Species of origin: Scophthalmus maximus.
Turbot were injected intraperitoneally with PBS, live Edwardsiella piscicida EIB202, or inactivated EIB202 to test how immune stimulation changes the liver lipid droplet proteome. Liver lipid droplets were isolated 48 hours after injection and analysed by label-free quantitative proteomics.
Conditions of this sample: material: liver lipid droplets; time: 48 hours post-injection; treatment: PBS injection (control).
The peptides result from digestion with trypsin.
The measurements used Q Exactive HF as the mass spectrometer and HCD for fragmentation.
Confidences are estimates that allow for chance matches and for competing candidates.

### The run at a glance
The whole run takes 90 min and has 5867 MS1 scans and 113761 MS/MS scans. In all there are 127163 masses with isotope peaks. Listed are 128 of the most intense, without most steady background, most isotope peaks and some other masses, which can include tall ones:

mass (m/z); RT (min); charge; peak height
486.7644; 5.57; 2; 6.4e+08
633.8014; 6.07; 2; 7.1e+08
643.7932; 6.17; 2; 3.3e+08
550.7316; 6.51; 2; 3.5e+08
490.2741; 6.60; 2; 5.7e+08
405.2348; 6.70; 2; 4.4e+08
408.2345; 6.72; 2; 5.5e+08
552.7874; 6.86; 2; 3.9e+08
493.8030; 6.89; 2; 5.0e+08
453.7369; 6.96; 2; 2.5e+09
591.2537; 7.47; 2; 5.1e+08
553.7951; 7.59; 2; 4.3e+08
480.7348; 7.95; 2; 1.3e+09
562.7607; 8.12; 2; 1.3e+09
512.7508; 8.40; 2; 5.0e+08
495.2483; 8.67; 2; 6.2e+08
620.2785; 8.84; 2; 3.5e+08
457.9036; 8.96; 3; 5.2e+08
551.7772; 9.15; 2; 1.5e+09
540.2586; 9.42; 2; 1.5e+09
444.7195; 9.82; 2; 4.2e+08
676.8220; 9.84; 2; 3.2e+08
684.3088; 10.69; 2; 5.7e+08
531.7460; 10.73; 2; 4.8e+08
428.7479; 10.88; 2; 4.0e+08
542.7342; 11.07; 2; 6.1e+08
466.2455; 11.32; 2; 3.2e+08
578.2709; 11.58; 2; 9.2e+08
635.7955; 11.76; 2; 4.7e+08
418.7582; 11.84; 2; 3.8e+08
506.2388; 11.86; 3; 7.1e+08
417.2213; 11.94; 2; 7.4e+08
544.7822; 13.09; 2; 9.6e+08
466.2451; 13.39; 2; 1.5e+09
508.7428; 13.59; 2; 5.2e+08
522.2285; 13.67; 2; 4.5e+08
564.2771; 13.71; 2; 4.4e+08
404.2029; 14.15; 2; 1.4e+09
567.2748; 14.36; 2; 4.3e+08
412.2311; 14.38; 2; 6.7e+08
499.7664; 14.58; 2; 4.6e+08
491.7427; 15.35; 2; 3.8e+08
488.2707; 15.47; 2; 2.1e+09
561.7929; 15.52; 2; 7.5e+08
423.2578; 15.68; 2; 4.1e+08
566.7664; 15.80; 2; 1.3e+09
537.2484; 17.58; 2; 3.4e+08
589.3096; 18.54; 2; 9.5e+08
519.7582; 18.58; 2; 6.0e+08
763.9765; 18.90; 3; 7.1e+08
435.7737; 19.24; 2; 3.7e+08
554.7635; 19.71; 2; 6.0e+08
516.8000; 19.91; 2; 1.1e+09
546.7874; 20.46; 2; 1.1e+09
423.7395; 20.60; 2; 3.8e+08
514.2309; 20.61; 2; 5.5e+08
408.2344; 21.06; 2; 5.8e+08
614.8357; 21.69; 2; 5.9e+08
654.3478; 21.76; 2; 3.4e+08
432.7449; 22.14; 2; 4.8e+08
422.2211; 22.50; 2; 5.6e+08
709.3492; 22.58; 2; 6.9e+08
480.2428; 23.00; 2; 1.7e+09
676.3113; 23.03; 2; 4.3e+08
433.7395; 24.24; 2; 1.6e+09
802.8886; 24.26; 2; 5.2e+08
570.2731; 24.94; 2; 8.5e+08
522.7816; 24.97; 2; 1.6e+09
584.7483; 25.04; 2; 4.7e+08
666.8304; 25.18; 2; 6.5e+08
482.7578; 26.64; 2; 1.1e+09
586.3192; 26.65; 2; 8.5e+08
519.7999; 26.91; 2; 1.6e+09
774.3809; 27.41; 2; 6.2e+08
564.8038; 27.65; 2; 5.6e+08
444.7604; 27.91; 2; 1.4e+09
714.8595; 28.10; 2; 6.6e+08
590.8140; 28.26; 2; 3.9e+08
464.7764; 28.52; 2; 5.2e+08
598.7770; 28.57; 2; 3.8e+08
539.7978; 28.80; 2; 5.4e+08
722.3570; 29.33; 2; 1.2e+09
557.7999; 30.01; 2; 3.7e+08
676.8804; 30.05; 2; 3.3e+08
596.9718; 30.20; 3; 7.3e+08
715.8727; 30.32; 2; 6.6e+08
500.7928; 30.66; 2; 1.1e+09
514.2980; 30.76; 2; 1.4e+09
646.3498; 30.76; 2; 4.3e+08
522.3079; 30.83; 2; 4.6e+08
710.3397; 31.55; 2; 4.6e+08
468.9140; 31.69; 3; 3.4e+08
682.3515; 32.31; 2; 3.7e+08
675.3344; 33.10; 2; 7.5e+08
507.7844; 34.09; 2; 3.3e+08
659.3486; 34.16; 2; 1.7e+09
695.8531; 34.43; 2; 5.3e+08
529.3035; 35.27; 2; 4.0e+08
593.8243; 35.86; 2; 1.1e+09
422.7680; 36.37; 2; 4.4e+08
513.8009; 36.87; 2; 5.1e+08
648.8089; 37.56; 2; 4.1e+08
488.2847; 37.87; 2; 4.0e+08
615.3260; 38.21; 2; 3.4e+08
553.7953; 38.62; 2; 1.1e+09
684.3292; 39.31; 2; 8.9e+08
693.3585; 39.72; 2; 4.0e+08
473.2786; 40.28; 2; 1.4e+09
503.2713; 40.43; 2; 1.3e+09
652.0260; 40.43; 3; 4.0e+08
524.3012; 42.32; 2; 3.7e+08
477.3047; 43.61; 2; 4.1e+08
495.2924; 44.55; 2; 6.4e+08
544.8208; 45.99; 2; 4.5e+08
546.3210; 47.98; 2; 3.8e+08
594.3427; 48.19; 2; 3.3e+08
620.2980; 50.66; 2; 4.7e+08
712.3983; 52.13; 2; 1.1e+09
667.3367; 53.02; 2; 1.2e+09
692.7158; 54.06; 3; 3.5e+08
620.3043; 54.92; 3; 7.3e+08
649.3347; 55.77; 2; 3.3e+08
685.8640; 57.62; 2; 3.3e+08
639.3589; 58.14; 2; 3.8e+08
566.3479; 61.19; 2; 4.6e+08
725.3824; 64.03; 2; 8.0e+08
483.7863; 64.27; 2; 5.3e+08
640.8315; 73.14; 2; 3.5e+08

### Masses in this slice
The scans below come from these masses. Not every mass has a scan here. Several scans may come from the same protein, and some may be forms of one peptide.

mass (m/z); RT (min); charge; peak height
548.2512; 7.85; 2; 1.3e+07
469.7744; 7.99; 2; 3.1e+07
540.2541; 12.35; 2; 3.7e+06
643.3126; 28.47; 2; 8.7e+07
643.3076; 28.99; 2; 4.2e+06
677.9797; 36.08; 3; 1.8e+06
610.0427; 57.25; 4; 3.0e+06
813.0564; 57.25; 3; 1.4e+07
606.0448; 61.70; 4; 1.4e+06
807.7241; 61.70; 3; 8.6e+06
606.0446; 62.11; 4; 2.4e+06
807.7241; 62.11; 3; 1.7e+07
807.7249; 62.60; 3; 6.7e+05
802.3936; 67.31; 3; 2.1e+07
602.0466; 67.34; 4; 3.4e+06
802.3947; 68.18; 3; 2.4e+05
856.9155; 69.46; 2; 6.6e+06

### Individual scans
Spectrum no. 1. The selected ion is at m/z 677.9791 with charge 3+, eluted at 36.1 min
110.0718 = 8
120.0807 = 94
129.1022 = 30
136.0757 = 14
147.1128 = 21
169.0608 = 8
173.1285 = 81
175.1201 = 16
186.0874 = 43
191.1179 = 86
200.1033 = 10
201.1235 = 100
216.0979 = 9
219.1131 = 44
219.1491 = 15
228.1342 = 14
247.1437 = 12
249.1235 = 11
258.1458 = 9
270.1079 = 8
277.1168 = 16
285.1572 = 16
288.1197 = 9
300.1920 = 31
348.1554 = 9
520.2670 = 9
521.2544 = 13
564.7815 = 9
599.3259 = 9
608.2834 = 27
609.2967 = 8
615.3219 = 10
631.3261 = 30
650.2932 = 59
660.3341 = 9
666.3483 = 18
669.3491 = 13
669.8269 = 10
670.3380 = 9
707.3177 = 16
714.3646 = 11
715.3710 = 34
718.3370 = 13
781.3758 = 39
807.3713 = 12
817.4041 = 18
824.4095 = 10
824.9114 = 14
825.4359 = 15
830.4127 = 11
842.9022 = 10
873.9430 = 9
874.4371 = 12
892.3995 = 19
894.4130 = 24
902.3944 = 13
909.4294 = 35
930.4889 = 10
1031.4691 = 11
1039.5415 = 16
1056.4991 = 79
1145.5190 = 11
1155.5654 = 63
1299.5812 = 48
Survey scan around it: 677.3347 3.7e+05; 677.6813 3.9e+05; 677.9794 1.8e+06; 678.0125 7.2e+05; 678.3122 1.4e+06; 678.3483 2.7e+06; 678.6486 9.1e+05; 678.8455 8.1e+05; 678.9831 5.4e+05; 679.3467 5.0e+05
Assignment: AFESALNPGNEGMGEHLMK
How sure: 99%
Source protein: 4-hydroxyphenylpyruvate dioxygenase (F2P81_008570, A0A6A4SSB7)
Annotated peaks: 120.0807: imm F, 191.1179: a2, 650.2932: y12^2, 1299.5812: y12, 219.1131: b2, 129.1022: y1-H2O, 147.1128: y1, 707.3177: y13^2, 714.3646: y6, 1145.5190: y10, 830.4127: b8, 1031.4691: y9, 842.9022: y16^2, 288.1197: ESA internal, 348.1554: b3, 110.0718: imm H, 270.1079: ESA-H2O internal

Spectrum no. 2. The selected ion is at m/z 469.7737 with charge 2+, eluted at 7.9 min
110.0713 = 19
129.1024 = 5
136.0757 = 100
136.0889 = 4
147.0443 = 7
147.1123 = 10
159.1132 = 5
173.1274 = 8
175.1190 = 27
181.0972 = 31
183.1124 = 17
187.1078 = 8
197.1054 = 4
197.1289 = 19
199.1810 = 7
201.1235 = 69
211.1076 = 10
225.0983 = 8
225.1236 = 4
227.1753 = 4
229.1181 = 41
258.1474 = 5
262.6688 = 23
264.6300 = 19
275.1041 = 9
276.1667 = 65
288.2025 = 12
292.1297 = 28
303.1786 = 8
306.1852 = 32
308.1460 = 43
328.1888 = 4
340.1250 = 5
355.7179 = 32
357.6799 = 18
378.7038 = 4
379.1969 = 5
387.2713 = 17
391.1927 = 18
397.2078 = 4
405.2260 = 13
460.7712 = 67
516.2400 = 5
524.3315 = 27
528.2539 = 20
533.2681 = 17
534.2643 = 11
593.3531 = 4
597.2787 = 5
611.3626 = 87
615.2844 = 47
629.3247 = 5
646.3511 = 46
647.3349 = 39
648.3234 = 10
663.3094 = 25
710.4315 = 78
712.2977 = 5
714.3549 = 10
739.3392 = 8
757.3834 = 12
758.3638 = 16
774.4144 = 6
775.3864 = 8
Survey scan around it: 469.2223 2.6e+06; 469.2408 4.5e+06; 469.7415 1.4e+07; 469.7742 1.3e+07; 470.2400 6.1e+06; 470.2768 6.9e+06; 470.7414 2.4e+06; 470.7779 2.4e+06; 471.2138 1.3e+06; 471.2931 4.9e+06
Assignment: EVVSHVIR
How sure: 99%
Source protein: 4-hydroxyphenylpyruvate dioxygenase (F2P81_008570, A0A6A4SSB7)
Annotated peaks: 611.3626: y5, 710.4315: y6, 201.1235: a2, 460.7712: prec-H2O^2, 229.1181: b2, 306.1852: y5^2, 355.7179: y6^2, 175.1190: y1, 524.3315: y4, 262.6688: y4^2, 110.0713: imm H, 387.2713: y3, 288.2025: y2, 534.2643: b5-H2O, 211.1076: b2-H2O, 187.1078: VS internal, 225.0983: SH internal, 159.1132: VS-CO internal, 397.2078: b4-H2O, 328.1888: b3, 197.1054: SH-CO internal, 593.3531: y5-H2O

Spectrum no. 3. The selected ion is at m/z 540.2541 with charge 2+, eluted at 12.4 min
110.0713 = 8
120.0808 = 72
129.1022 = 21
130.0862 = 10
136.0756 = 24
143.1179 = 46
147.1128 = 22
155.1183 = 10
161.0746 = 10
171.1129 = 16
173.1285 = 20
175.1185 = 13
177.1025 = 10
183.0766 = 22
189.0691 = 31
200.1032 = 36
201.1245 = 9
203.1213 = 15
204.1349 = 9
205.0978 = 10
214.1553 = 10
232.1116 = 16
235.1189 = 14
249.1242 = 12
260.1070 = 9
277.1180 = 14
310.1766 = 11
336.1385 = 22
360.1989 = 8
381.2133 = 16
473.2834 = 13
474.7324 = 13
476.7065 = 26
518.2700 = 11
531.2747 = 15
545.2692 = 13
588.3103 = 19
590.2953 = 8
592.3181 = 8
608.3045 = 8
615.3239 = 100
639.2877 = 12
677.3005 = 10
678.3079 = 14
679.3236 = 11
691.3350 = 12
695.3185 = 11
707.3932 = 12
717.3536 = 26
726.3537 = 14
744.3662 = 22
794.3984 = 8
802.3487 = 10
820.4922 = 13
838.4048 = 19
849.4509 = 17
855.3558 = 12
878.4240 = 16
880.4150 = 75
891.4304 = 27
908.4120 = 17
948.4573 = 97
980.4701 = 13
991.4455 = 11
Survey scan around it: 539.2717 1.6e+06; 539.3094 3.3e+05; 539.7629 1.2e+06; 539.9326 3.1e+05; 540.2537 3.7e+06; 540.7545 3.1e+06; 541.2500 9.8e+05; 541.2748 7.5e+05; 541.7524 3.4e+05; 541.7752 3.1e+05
Assignment: MGFEPHAYK
How sure: 99%
Source protein: 4-hydroxyphenylpyruvate dioxygenase (F2P81_008570, A0A6A4SSB7)
Annotated peaks: 615.3239: y5, 948.4573: y8, 120.0808: imm F, 189.0691: b2, 891.4304: y7, 136.0756: imm Y, 147.1128: y1, 336.1385: b3, 744.3662: y6, 129.1022: y1-H2O, 381.2133: y3, 235.1189: PH internal, 726.3537: y6-H2O, 277.1180: FE internal, 474.7324: y8^2, 249.1242: FE-CO internal, 518.2700: y4, 310.1766: y2, 161.0746: a2, 177.1025: GF-CO internal, 130.0862: y1-NH3, 205.0978: GF internal, 110.0713: imm H
Probable second peptide in the scan: AQYEDIANR, charge 2, m/z 540.26; its peaks: 175.1185: y1, 200.1032: b2, 360.1989: y3, 473.2834: y4, 588.3103: y5, 717.3536: y6, 880.4150: y7

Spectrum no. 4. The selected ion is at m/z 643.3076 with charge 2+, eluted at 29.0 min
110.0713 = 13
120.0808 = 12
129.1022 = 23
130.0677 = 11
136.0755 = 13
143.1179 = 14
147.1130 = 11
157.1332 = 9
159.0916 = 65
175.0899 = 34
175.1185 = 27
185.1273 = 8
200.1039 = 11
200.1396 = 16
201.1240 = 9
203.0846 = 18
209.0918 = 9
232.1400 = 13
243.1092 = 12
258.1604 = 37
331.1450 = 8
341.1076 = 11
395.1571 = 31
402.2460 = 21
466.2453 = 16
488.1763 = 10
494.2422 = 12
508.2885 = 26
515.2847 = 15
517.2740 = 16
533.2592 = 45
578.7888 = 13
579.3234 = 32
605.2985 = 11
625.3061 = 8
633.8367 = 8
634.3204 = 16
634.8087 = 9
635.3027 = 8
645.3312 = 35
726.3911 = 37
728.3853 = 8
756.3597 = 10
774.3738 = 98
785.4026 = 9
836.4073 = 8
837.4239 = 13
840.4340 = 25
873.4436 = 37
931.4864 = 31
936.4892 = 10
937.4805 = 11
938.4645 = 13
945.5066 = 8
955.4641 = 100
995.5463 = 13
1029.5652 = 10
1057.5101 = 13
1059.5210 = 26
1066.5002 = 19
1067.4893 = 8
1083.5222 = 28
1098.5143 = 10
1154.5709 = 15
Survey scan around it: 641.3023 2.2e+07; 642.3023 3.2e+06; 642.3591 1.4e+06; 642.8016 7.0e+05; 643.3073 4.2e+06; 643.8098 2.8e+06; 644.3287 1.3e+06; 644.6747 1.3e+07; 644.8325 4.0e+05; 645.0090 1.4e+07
Assignment: EPWVEQDGLGR
How sure: 90%
Source protein: 4-hydroxyphenylpyruvate dioxygenase (F2P81_008570, A0A6A4SSB7)
Annotated peaks: 774.3738: y7, 159.0916: imm W, 873.4436: y8, 645.3312: y6, 175.1185: y1, 1059.5210: y9, 402.2460: y4, 517.2740: y5, 232.1400: y2, 578.7888: y10^2, 494.2422: b4-H2O, 756.3597: y7-H2O, 209.0918: b2-H2O

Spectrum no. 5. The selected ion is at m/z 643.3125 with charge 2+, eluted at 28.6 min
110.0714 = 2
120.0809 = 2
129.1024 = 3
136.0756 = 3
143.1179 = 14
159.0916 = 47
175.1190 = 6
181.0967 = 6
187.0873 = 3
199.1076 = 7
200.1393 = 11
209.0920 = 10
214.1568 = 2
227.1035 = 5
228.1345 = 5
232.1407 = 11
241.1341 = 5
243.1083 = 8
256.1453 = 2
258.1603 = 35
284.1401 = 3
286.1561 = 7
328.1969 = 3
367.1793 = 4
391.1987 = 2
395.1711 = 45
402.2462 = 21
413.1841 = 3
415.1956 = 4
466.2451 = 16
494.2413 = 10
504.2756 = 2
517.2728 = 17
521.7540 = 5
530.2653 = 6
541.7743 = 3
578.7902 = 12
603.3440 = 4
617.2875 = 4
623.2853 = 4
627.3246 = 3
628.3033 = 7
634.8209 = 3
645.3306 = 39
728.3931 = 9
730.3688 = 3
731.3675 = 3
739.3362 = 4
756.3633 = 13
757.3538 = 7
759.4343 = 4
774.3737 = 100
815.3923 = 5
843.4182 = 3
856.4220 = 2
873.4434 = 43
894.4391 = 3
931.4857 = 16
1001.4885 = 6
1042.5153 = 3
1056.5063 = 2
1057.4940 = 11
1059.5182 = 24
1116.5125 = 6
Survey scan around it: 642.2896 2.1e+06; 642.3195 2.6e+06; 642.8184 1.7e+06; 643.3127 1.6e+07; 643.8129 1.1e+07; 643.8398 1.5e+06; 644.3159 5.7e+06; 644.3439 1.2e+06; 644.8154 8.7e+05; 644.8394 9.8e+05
The same precursor as scan 4 and at about the same time. Shared peaks include scan 4's y2, y4, y5, y6, y7, y8, y9 and y10^2.
Assignment: EPWVEQDGLGR
How sure: 99%
Source protein: 4-hydroxyphenylpyruvate dioxygenase (F2P81_008570, A0A6A4SSB7)
Annotated peaks: 774.3737: y7, 159.0916: imm W, 395.1711: b3-H2O, 873.4434: y8, 645.3306: y6, 258.1603: WV-CO internal, 1059.5182: y9, 402.2462: y4, 517.2728: y5, 756.3633: y7-H2O, 578.7902: y10^2, 232.1407: y2, 494.2413: b4-H2O, 209.0920: b2-H2O, 628.3033: y6-NH3, 199.1076: a2, 286.1561: WV internal, 757.3538: y7-NH3, 175.1190: y1, 530.2653: y9^2, 228.1345: GLG internal, 521.7540: y9-NH3^2, 227.1035: b2, 415.1956: WVE internal, 623.2853: b5-H2O, 627.3246: y6-H2O, 284.1401: PW internal, 413.1841: b3, 328.1969: y3-NH3, 856.4220: y8-NH3, 256.1453: PW-CO internal
Probable second peptide in the scan: AGNLGDGVVSIER, charge 2, m/z 643.84; its peaks: 243.1083: b3, 504.2756: y4, 603.3440: y5, 759.4343: y7, 931.4857: y9

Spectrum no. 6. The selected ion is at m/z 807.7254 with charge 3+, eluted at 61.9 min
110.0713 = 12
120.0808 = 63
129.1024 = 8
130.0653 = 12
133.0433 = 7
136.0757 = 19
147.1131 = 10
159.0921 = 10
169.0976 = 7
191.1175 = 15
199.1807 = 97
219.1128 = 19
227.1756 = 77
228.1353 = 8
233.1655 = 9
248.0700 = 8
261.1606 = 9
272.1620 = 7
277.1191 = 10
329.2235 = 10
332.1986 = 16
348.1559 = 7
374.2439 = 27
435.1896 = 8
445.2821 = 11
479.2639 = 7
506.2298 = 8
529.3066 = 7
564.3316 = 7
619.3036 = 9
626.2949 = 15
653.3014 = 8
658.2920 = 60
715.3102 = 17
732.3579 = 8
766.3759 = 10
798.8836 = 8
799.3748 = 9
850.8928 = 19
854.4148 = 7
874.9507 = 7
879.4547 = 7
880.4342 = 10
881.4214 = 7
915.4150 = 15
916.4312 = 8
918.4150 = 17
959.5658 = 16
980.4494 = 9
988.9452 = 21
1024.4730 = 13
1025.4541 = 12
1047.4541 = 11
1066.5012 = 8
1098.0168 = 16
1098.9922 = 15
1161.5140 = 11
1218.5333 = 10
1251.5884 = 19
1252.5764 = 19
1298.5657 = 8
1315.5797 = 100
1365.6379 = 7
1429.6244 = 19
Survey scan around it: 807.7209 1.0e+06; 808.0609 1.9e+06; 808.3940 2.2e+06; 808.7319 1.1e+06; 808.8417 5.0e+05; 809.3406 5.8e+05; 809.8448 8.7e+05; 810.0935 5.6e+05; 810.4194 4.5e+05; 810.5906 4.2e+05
Assignment: ILFAFESALNPGNEGM[+15.9949]GEHLMK
How sure: 55%
Alternatives: ILFAFESALNPGNEGMGEHLM[+15.9949]K (confidence 45%)
The fragments leave the site open.
Source protein: 4-hydroxyphenylpyruvate dioxygenase (F2P81_008570, A0A6A4SSB7)
Annotated peaks, assuming the first: 1315.5797: y12, 199.1807: a2, 227.1756: b2, 120.0808: imm F, 658.2920: y12^2, 374.2439: b3, 988.9452: y18^2, 1251.5884: y12-CH4SO, 1429.6244: y13, 850.8928: y16^2, 219.1128: FA internal, 918.4150: y8, 715.3102: y13^2, 1098.0168: y20^2, 332.1986: LFA internal, 191.1175: FA-CO internal, 626.2949: y12-CH4SO^2, 915.4150: y17^2, 1024.4730: y19^2, 110.0713: imm H, 445.2821: b4, 1161.5140: y10, 1047.4541: y9, 147.1131: y1, 277.1191: FE internal, 1218.5333: y11, 261.1606: LF internal, 233.1655: LF-CO internal, 980.4494: y18-NH3^2, 228.1353: LN internal, 1298.5657: y12-NH3, 129.1024: y1-H2O, 435.1896: AFES internal, 879.4547: b8, 854.4148: y8-CH4SO, 348.1559: AFE internal, 272.1620: SAL internal, 479.2639: LFAF internal

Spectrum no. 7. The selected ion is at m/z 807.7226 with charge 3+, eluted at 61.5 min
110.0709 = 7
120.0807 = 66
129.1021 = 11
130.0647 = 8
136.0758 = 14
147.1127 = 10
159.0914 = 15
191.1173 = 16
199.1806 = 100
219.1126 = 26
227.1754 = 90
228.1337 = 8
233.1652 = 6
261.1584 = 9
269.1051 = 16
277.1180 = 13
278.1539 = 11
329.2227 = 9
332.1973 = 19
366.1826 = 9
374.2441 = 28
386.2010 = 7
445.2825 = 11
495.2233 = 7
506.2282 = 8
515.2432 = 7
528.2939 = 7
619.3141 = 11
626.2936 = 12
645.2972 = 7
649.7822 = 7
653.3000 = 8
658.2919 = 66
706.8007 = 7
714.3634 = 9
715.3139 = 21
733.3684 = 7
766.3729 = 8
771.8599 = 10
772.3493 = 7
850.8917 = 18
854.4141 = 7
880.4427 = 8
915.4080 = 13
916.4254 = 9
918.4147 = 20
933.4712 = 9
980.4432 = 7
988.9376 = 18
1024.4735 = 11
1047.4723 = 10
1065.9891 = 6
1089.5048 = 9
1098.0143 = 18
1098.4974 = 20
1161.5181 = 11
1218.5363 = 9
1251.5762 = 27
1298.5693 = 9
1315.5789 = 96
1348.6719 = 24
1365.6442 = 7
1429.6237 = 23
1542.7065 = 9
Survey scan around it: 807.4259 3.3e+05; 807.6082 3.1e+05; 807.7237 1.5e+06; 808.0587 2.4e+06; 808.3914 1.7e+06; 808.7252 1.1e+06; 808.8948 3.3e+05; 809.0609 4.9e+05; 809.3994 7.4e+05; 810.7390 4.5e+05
Assignment: ILFAFESALNPGNEGM[+15.9949]GEHLMK
How sure: 99%
Source protein: 4-hydroxyphenylpyruvate dioxygenase (F2P81_008570, A0A6A4SSB7)
Annotated peaks: 199.1806: a2, 1315.5789: y12, 227.1754: b2, 658.2919: y12^2, 120.0807: imm F, 374.2441: b3, 1251.5762: y12-CH4SO, 219.1126: FA internal, 1429.6237: y13, 715.3139: y13^2, 918.4147: y8, 332.1973: LFA internal, 988.9376: y18^2, 850.8917: y16^2, 1098.0143: y20^2, 191.1173: FA-CO internal, 277.1180: FE internal, 915.4080: y17^2, 626.2936: y12-CH4SO^2, 129.1021: y1-H2O, 278.1539: y2, 445.2825: b4, 1024.4735: y19^2, 1161.5181: y10, 1047.4723: y9, 771.8599: y14^2, 147.1127: y1, 1218.5363: y11, 261.1584: LF internal, 1542.7065: y14, 366.1826: FAF internal, 714.3634: y6, 1298.5693: y12-NH3, 228.1337: LN internal, 110.0709: imm H, 528.2939: y4, 706.8007: y13-NH3^2, 980.4432: y18-NH3^2, 495.2233: FAFE internal, 386.2010: SALN internal, 649.7822: y12-NH3^2, 233.1652: LF-CO internal

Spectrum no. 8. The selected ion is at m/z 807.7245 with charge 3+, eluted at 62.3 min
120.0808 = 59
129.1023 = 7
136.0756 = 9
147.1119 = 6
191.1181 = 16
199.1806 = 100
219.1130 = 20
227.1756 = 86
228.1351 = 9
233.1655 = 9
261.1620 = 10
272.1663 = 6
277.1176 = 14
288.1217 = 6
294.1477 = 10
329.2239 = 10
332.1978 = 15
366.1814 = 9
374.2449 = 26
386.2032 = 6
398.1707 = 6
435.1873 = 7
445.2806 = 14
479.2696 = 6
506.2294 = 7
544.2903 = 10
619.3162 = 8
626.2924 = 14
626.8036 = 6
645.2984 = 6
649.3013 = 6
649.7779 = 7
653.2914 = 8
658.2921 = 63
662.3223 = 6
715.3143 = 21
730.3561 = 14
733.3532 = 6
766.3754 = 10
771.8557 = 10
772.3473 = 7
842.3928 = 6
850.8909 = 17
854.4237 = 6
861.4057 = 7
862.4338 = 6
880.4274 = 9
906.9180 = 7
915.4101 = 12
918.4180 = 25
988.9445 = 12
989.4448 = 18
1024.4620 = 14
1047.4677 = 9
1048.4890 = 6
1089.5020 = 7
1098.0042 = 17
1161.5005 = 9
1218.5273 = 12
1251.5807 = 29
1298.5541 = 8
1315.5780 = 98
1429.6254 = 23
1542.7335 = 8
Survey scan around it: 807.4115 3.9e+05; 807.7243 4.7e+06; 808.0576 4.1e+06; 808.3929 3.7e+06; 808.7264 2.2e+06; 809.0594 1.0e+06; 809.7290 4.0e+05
Same precursor as scan 7. A modification may sit on another residue here, which would move the fragments between the two sites. Recurring here: that scan's y13, y13^2, y14^2, y16^2, y17^2, y18^2, y19^2 and y20^2.
Assignment: ILFAFESALNPGNEGMGEHLM[+15.9949]K
How sure: 99%
Source protein: 4-hydroxyphenylpyruvate dioxygenase (F2P81_008570, A0A6A4SSB7)
Annotated peaks: 199.1806: a2, 1315.5780: y12, 227.1756: b2, 658.2921: y12^2, 120.0808: imm F, 1251.5807: y12-CH4SO, 374.2449: b3, 918.4180: y8, 1429.6254: y13, 715.3143: y13^2, 219.1130: FA internal, 989.4448: y18^2 M+1, 1098.0042: y20^2, 850.8909: y16^2, 191.1181: FA-CO internal, 332.1978: LFA internal, 1024.4620: y19^2, 445.2806: b4, 730.3561: y6, 626.2924: y12-CH4SO^2, 277.1176: y2-NH3, 915.4101: y17^2, 988.9445: y18^2, 1218.5273: y11, 294.1477: y2, 261.1620: LF internal, 544.2903: y4, 771.8557: y14^2, 1047.4677: y9, 1161.5005: y10, 366.1814: FAF internal, 233.1655: LF-CO internal, 228.1351: LN internal, 1298.5541: y12-NH3, 861.4057: y7, 649.7779: y12-NH3^2, 435.1873: AFES internal, 129.1023: y1-H2O, 854.4237: y8-CH4SO, 386.2032: SALN internal, 147.1119: y1, 398.1707: PGNE internal, 288.1217: ESA internal

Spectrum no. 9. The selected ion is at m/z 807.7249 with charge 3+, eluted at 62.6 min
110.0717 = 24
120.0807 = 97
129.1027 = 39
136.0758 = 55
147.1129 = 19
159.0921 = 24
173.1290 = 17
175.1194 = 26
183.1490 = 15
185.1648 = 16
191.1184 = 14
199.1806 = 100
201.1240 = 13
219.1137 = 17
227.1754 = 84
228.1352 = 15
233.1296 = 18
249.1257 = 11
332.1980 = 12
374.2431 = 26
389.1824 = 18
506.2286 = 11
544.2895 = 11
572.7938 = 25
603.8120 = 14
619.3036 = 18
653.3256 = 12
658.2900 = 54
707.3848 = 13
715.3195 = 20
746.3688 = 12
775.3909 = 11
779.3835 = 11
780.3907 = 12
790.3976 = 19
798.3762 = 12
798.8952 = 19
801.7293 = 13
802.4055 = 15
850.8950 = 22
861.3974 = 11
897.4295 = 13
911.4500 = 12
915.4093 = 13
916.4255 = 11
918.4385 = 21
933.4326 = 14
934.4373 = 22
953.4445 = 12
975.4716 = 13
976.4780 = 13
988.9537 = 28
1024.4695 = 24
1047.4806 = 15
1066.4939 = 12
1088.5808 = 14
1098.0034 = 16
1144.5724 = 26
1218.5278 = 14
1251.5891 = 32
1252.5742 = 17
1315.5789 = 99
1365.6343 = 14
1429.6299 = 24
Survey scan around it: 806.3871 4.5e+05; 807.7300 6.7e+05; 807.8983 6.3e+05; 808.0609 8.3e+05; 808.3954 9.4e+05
The same precursor as scan 8 and at about the same time. Recurring here: scan 8's y12^2, y13, y13^2, y16^2, y17^2, y18^2, y19^2 and y20^2.
Assignment: ILFAFESALNPGNEGMGEHLM[+15.9949]K
How sure: 90%
Alternatives: ILFAFESALNPGNEGM[+15.9949]GEHLMK (confidence 5%)
The fragments leave the site open.
Source protein: 4-hydroxyphenylpyruvate dioxygenase (F2P81_008570, A0A6A4SSB7)
Annotated peaks, assuming the first: 199.1806: a2, 1315.5789: y12, 120.0807: imm F, 227.1754: b2, 658.2900: y12^2, 129.1027: y1-H2O, 1251.5891: y12-CH4SO, 988.9537: y18^2, 374.2431: b3, 1024.4695: y19^2, 110.0717: imm H, 1429.6299: y13, 850.8950: y16^2, 715.3195: y13^2, 147.1129: y1, 790.3976: b7-H2O, 219.1137: FA internal, 1098.0034: y20^2, 1047.4806: y9, 228.1352: LN internal, 191.1184: FA-CO internal, 1218.5278: y11, 1088.5808: b10-H2O, 915.4093: y17^2, 801.7293: prec-H2O^3, 798.3762: y15-H2O^2, 332.1980: LFA internal, 861.3974: y7, 544.2895: y4

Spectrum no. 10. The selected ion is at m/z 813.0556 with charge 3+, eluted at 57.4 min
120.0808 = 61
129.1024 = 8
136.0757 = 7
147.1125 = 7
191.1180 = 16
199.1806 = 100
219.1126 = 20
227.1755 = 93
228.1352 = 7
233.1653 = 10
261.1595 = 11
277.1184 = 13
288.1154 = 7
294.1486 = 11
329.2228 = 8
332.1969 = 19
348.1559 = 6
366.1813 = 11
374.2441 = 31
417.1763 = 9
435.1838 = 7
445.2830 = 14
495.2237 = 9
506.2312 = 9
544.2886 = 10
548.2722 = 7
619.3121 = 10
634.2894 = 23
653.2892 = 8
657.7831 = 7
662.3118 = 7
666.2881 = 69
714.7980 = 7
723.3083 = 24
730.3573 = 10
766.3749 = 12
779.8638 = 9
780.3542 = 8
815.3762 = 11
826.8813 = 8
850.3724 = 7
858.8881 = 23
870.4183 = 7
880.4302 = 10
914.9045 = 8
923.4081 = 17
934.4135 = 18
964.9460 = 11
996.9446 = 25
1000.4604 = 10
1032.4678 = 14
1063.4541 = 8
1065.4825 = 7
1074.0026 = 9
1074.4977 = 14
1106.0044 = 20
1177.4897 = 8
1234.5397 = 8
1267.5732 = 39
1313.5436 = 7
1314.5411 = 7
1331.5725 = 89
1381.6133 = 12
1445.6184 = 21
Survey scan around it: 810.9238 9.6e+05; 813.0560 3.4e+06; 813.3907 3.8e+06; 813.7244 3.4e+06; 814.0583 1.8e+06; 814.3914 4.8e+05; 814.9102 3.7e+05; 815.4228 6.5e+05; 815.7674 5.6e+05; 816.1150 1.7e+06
Compared with scan 9, the neutral mass is about 15.99 Da heavier. Shared peaks include that scan's b2, b3, y1 and y4. Shifted by that mass, divided by the ion's charge: that scan's y9 to 1063.4541, y11 to 1234.5397, y12 to 1331.5725, y12^2 to 666.2881, y13 to 1445.6184.
Assignment: ILFAFESALNPGNEGM[+15.9949]GEHLM[+15.9949]K
How sure: 99%
Source protein: 4-hydroxyphenylpyruvate dioxygenase (F2P81_008570, A0A6A4SSB7)
Annotated peaks: 199.1806: a2, 227.1755: b2, 1331.5725: y12, 666.2881: y12^2, 120.0808: imm F, 1267.5732: y12-CH4SO, 374.2441: b3, 996.9446: y18^2, 723.3083: y13^2, 634.2894: y12-CH4SO^2, 858.8881: y16^2, 1445.6184: y13, 219.1126: FA internal, 1106.0044: y20^2, 332.1969: LFA internal, 934.4135: y8, 923.4081: y17^2, 191.1180: FA-CO internal, 1032.4678: y19^2, 445.2830: b4, 1074.4977: y20-CH4SO^2 M+1, 277.1184: y2-NH3, 1381.6133: y13-CH4SO, 366.1813: FAF internal, 294.1486: y2, 261.1595: LF internal, 964.9460: y18-CH4SO^2, 815.3762: y15^2, 730.3573: y6, 1000.4604: y19-CH4SO^2, 233.1653: LF-CO internal, 544.2886: y4, 779.8638: y14^2, 495.2237: FAFE internal, 1074.0026: y20-CH4SO^2, 914.9045: y17-NH3^2, 129.1024: y1-H2O, 1063.4541: y9, 1177.4897: y10, 1234.5397: y11, 228.1352: LN internal, 657.7831: y12-NH3^2, 1314.5411: y12-NH3, 850.3724: y16-NH3^2, 714.7980: y13-NH3^2, 1313.5436: y12-H2O, 870.4183: y8-CH4SO, 147.1125: y1, 348.1559: AFE internal

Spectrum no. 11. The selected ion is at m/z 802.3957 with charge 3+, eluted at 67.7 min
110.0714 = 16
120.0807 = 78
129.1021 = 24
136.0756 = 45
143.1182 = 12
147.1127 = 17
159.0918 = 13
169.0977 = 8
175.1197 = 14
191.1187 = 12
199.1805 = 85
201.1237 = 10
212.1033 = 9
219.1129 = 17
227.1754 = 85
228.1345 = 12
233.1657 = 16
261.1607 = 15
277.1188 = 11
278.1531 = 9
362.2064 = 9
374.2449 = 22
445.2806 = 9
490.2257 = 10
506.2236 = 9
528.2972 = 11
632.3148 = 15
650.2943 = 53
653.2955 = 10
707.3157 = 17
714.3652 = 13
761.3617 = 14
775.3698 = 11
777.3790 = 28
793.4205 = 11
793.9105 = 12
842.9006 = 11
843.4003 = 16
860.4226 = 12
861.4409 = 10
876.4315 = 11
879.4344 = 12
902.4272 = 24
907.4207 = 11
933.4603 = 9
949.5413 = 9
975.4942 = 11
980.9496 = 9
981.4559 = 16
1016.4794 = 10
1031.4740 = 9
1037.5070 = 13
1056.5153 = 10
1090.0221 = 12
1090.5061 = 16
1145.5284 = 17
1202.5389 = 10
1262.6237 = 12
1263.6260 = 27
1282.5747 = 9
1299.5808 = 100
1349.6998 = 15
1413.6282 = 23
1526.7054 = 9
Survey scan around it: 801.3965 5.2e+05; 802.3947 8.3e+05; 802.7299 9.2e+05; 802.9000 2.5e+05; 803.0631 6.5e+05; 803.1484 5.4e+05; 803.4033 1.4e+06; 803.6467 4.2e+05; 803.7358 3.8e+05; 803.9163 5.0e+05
Compared with scan 7, this peptide measures about 15.98 Da lighter. The peaks in common include that scan's b2, b3, b4, y1, y2, y4 and y6. Moved by the same mass: scan 7's y8 to 902.4272, y9 to 1031.4740, y10 to 1145.5284, y11 to 1202.5389, y12 to 1299.5808.
Assignment: ILFAFESALNPGNEGMGEHLMK
How sure: 99%
Source protein: 4-hydroxyphenylpyruvate dioxygenase (F2P81_008570, A0A6A4SSB7)
Annotated peaks: 1299.5808: y12, 227.1754: b2, 199.1805: a2, 120.0807: imm F, 650.2943: y12^2, 902.4272: y8, 129.1021: y1-H2O, 1413.6282: y13, 374.2449: b3, 147.1127: y1, 219.1129: FA internal, 707.3157: y13^2, 1145.5284: y10, 981.4559: y18^2 M+1, 110.0714: imm H, 233.1657: LF-CO internal, 843.4003: y16^2 M+1, 261.1607: LF internal, 714.3652: y6, 1090.0221: y20^2, 228.1345: LN internal, 191.1187: FA-CO internal, 528.2972: y4, 907.4207: y17^2, 842.9006: y16^2, 277.1188: FE internal, 1016.4794: y19^2, 1202.5389: y11, 861.4409: b8-H2O, 445.2806: b4, 1031.4740: y9, 1282.5747: y12-NH3, 212.1033: NP internal, 980.9496: y18^2, 278.1531: y2, 1526.7054: y14

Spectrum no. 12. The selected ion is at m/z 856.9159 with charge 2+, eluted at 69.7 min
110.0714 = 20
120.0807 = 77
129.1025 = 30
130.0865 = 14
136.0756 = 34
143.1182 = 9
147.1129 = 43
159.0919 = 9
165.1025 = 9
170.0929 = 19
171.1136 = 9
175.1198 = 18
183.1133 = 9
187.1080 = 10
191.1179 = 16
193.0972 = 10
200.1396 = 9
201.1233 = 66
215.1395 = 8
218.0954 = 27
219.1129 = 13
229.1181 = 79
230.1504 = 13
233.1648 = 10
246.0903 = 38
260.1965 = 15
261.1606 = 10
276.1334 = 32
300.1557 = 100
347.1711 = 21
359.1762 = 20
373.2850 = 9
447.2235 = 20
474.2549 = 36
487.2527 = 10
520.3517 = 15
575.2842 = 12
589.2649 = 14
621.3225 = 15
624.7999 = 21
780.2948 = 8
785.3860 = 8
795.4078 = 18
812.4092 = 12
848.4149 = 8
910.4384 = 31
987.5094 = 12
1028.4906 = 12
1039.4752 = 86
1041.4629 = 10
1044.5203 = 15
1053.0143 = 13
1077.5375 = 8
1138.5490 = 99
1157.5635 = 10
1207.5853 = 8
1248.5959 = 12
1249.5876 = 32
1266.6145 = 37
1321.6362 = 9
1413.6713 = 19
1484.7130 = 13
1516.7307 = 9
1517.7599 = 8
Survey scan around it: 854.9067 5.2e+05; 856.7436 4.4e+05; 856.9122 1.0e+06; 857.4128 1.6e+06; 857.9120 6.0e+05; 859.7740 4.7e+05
Assignment: DIAFQVEDC[+57.0215]DFLIK
How sure: 99%
Source protein: 4-hydroxyphenylpyruvate dioxygenase (F2P81_008570, A0A6A4SSB7)
Annotated peaks: 300.1557: b3, 1138.5490: y9, 1039.4752: y8, 229.1181: b2, 120.0807: imm F, 201.1233: a2, 147.1129: y1, 1266.6145: y10, 1249.5876: y10-NH3, 276.1334: FQ internal, 910.4384: y7, 129.1025: y1-H2O, 347.1711: AFQ internal, 624.7999: y10-H2O^2, 447.2235: b4, 1413.6713: y11, 795.4078: y6, 191.1179: AF-CO internal, 520.3517: y4, 260.1965: y2, 130.0865: y1-NH3, 219.1129: AF internal, 1484.7130: y12, 575.2842: b5, 1248.5959: y10-H2O, 261.1606: FL internal, 233.1648: FL-CO internal, 373.2850: y3, 785.3860: b7-H2O

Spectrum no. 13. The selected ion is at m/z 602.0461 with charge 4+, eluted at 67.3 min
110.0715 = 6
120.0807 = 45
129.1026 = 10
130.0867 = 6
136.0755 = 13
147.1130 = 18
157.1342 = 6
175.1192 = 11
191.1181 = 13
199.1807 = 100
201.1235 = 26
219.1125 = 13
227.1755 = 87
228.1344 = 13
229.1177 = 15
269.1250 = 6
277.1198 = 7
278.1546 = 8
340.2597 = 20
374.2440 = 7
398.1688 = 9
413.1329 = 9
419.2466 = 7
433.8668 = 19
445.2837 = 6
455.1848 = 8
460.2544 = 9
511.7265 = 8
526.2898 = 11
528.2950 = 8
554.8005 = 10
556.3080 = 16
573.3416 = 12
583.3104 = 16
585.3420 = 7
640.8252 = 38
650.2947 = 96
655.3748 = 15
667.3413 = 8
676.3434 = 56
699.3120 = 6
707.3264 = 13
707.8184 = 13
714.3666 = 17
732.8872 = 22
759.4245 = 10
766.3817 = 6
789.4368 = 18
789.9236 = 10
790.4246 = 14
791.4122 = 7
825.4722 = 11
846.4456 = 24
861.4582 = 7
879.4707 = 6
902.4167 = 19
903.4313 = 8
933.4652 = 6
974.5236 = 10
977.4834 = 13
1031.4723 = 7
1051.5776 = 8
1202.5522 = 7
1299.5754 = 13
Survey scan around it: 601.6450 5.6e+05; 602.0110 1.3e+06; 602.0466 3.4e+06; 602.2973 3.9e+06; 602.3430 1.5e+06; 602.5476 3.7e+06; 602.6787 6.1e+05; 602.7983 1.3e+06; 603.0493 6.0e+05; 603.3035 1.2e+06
The same neutral mass as scan 11, at another charge and at about the same time. The peaks in common include scan 11's y4, y6, y8, y9, y11, y12, y12^2 and y13^2.
Assignment: ILFAFESALNPGNEGMGEHLMK
How sure: 99%
Source protein: 4-hydroxyphenylpyruvate dioxygenase (F2P81_008570, A0A6A4SSB7)
Annotated peaks: 199.1807: a2, 650.2947: y12^2, 227.1755: b2, 120.0807: imm F, 902.4167: y8, 433.8668: y12^3, 147.1130: y1, 714.3666: y6, 790.4246: b7-H2O, 1299.5754: y12, 191.1181: FA-CO internal, 707.3264: y13^2, 228.1344: LN internal, 219.1125: FA internal, 129.1026: y1-H2O, 974.5236: b9-H2O, 398.1688: PGNE internal, 278.1546: y2, 528.2950: y4, 861.4582: b8-H2O, 277.1198: FE internal, 1202.5522: y11, 374.2440: b3, 1031.4723: y9, 269.1250: NPG internal, 130.0867: y1-NH3, 879.4707: b8, 110.0715: imm H, 445.2837: b4

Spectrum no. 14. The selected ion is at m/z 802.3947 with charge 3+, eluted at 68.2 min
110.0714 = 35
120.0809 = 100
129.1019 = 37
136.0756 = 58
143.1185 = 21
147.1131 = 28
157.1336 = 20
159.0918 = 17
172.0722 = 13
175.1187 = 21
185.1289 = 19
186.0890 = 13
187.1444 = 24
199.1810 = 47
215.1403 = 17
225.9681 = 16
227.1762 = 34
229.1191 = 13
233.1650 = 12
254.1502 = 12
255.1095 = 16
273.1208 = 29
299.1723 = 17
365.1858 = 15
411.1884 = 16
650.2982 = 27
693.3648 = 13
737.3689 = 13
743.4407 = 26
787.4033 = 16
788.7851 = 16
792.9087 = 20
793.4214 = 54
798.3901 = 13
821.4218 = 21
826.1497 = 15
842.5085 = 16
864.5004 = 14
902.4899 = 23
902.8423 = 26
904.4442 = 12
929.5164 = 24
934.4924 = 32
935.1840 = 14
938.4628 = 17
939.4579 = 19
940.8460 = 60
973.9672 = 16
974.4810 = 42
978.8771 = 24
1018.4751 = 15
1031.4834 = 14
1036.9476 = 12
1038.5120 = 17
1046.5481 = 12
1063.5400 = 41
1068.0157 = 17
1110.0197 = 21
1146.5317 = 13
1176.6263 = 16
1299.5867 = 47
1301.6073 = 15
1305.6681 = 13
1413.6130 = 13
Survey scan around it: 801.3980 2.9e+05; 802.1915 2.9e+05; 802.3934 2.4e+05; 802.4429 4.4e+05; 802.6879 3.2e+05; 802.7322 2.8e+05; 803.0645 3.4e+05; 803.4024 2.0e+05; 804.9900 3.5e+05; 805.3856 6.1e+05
Same precursor as scan 11 and at about the same time. Shared peaks include scan 11's b2, y1, y12, y12^2 and y13.
Assignment: ILFAFESALNPGNEGMGEHLMK
How sure: 90%
Source protein: 4-hydroxyphenylpyruvate dioxygenase (F2P81_008570, A0A6A4SSB7)
Annotated peaks: 120.0809: imm F, 1299.5867: y12, 199.1810: a2, 129.1019: y1-H2O, 110.0714: imm H, 227.1762: b2, 147.1131: y1, 650.2982: y12^2, 299.1723: ALN internal, 1146.5317: y21^2, 1413.6130: y13

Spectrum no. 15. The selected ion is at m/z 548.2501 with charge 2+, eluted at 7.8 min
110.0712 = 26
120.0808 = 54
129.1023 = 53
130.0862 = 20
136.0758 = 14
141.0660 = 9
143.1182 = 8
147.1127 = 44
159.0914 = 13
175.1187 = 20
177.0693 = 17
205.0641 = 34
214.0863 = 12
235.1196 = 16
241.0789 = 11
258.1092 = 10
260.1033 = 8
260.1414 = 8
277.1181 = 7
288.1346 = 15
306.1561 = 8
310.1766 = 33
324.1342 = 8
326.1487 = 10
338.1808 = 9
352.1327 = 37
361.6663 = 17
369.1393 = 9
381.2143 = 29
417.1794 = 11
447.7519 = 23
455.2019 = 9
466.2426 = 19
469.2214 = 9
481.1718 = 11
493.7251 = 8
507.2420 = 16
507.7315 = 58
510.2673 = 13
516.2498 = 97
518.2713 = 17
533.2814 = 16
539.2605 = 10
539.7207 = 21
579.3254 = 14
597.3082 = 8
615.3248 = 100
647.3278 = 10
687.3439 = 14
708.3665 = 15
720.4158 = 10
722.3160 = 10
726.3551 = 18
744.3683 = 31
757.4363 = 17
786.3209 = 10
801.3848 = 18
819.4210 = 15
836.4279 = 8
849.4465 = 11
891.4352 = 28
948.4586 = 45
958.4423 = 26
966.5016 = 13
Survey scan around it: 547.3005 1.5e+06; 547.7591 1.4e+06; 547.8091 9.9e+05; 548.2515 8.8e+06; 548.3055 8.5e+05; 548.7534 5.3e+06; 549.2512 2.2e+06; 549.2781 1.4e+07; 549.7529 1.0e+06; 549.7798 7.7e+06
Relative to scan 3, this peptide measures about 15.99 Da heavier. The peaks in common include scan 3's y1, y2, y3, y4, y5, y6, y7 and y8. Shifted by that mass: scan 3's b2 to 205.0641, b3 to 352.1327.
Assignment: M[+15.9949]GFEPHAYK
How sure: 99%
Source protein: 4-hydroxyphenylpyruvate dioxygenase (F2P81_008570, A0A6A4SSB7)
Annotated peaks: 615.3248: y5, 516.2498: prec-CH4SO^2, 120.0808: imm F, 129.1023: y1-H2O, 948.4586: y8, 147.1127: y1, 352.1327: b3, 205.0641: b2, 310.1766: y2, 744.3683: y6, 381.2143: y3, 891.4352: y7, 110.0712: imm H, 130.0862: y1-NH3, 726.3551: y6-H2O, 177.0693: a2, 518.2713: y4, 235.1196: PH internal, 288.1346: b3-CH4SO, 136.0758: imm Y, 417.1794: b4-CH4SO, 481.1718: b4, 786.3209: b7, 141.0660: b2-CH4SO, 469.2214: PHAY internal, 324.1342: a3, 306.1561: PHA internal, 277.1181: FE internal

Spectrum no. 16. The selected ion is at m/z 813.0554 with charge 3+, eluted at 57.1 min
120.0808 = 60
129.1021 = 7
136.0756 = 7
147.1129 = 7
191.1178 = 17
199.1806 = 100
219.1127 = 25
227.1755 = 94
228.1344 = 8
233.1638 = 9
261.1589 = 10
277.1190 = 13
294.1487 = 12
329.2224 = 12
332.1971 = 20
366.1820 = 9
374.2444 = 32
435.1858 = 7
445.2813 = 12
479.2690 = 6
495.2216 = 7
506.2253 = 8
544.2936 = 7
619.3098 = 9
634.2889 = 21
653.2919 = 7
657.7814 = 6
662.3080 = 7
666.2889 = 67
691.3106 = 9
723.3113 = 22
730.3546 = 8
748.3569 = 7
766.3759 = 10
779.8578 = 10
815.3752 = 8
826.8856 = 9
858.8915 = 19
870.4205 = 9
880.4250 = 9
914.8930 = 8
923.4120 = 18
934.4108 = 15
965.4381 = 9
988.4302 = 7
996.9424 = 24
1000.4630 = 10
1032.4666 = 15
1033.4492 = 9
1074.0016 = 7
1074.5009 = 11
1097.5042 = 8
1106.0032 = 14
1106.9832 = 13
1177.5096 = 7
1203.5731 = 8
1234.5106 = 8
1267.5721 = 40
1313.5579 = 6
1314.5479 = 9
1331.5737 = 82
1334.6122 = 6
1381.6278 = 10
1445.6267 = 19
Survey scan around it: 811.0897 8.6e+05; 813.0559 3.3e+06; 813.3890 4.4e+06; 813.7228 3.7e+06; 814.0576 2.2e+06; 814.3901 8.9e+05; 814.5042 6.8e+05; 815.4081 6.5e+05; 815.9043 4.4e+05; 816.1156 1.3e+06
Same precursor as scan 10 and at about the same time. The peaks in common include scan 10's y13^2, y14^2, y15^2, y16^2, y17^2, y18^2, y19^2 and y20^2.
Assignment: ILFAFESALNPGNEGM[+15.9949]GEHLM[+15.9949]K
How sure: 99%
Source protein: 4-hydroxyphenylpyruvate dioxygenase (F2P81_008570, A0A6A4SSB7)
Annotated peaks: 199.1806: a2, 227.1755: b2, 1331.5737: y12, 666.2889: y12^2, 120.0808: imm F, 1267.5721: y12-CH4SO, 374.2444: b3, 219.1127: FA internal, 996.9424: y18^2, 723.3113: y13^2, 634.2889: y12-CH4SO^2, 332.1971: LFA internal, 1445.6267: y13, 858.8915: y16^2, 923.4120: y17^2, 191.1178: FA-CO internal, 934.4108: y8, 1032.4666: y19^2, 1106.0032: y20^2, 277.1190: y2-NH3, 294.1487: y2, 445.2813: b4, 1074.5009: y20-CH4SO^2 M+1, 261.1589: LF internal, 779.8578: y14^2, 1000.4630: y19-CH4SO^2, 1381.6278: y13-CH4SO, 366.1820: FAF internal, 826.8856: y16-CH4SO^2, 870.4205: y8-CH4SO, 233.1638: LF-CO internal, 1314.5479: y12-NH3, 691.3106: y13-CH4SO^2, 1234.5106: y11, 914.8930: y17-NH3^2, 730.3546: y6, 815.3752: y15^2, 228.1344: LN internal, 1074.0016: y20-CH4SO^2, 544.2936: y4, 1177.5096: y10, 129.1021: y1-H2O, 147.1129: y1, 435.1858: AFES internal, 495.2216: FAFE internal, 988.4302: y18-NH3^2, 1313.5579: y12-H2O, 657.7814: y12-NH3^2, 479.2690: LFAF internal

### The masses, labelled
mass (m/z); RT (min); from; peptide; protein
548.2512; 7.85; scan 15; M[+15.9949]GFEPHAYK; 4-hydroxyphenylpyruvate dioxygenase (A0A6A4SSB7)
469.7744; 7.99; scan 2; EVVSHVIR; 4-hydroxyphenylpyruvate dioxygenase (A0A6A4SSB7)
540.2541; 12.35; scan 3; MGFEPHAYK; 4-hydroxyphenylpyruvate dioxygenase (A0A6A4SSB7)
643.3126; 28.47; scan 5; EPWVEQDGLGR; 4-hydroxyphenylpyruvate dioxygenase (A0A6A4SSB7)
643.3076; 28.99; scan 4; EPWVEQDGLGR; 4-hydroxyphenylpyruvate dioxygenase (A0A6A4SSB7)
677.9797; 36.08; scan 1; AFESALNPGNEGMGEHLMK; 4-hydroxyphenylpyruvate dioxygenase (A0A6A4SSB7)
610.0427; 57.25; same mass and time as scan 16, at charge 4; ILFAFESALNPGNEGM[+15.9949]GEHLM[+15.9949]K; 4-hydroxyphenylpyruvate dioxygenase (A0A6A4SSB7)
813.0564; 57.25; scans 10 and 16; ILFAFESALNPGNEGM[+15.9949]GEHLM[+15.9949]K; 4-hydroxyphenylpyruvate dioxygenase (A0A6A4SSB7)
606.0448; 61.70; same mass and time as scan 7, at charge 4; ILFAFESALNPGNEGM[+15.9949]GEHLMK; 4-hydroxyphenylpyruvate dioxygenase (A0A6A4SSB7)
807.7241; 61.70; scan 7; ILFAFESALNPGNEGM[+15.9949]GEHLMK; 4-hydroxyphenylpyruvate dioxygenase (A0A6A4SSB7)
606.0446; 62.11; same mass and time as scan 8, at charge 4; ILFAFESALNPGNEGMGEHLM[+15.9949]K; 4-hydroxyphenylpyruvate dioxygenase (A0A6A4SSB7)
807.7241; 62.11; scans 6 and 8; ILFAFESALNPGNEGMGEHLM[+15.9949]K; 4-hydroxyphenylpyruvate dioxygenase (A0A6A4SSB7)
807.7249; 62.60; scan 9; ILFAFESALNPGNEGMGEHLM[+15.9949]K (site uncertain); 4-hydroxyphenylpyruvate dioxygenase (A0A6A4SSB7)
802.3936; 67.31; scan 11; ILFAFESALNPGNEGMGEHLMK; 4-hydroxyphenylpyruvate dioxygenase (A0A6A4SSB7)
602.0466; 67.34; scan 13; ILFAFESALNPGNEGMGEHLMK; 4-hydroxyphenylpyruvate dioxygenase (A0A6A4SSB7)
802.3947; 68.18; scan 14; ILFAFESALNPGNEGMGEHLMK; 4-hydroxyphenylpyruvate dioxygenase (A0A6A4SSB7)
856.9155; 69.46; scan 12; DIAFQVEDC[+57.0215]DFLIK; 4-hydroxyphenylpyruvate dioxygenase (A0A6A4SSB7)

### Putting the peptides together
- Scans 1, 2, 3, 4, 5, 6, 7, 8, 9, 10, 11, 12, 13, 14, 15 and 16: 6 peptides of 4-hydroxyphenylpyruvate dioxygenase (F2P81_008570, A0A6A4SSB7). These scans cover residues 68-76, 84-91, 95-116, 123-136 and 148-158 of its 423 residues.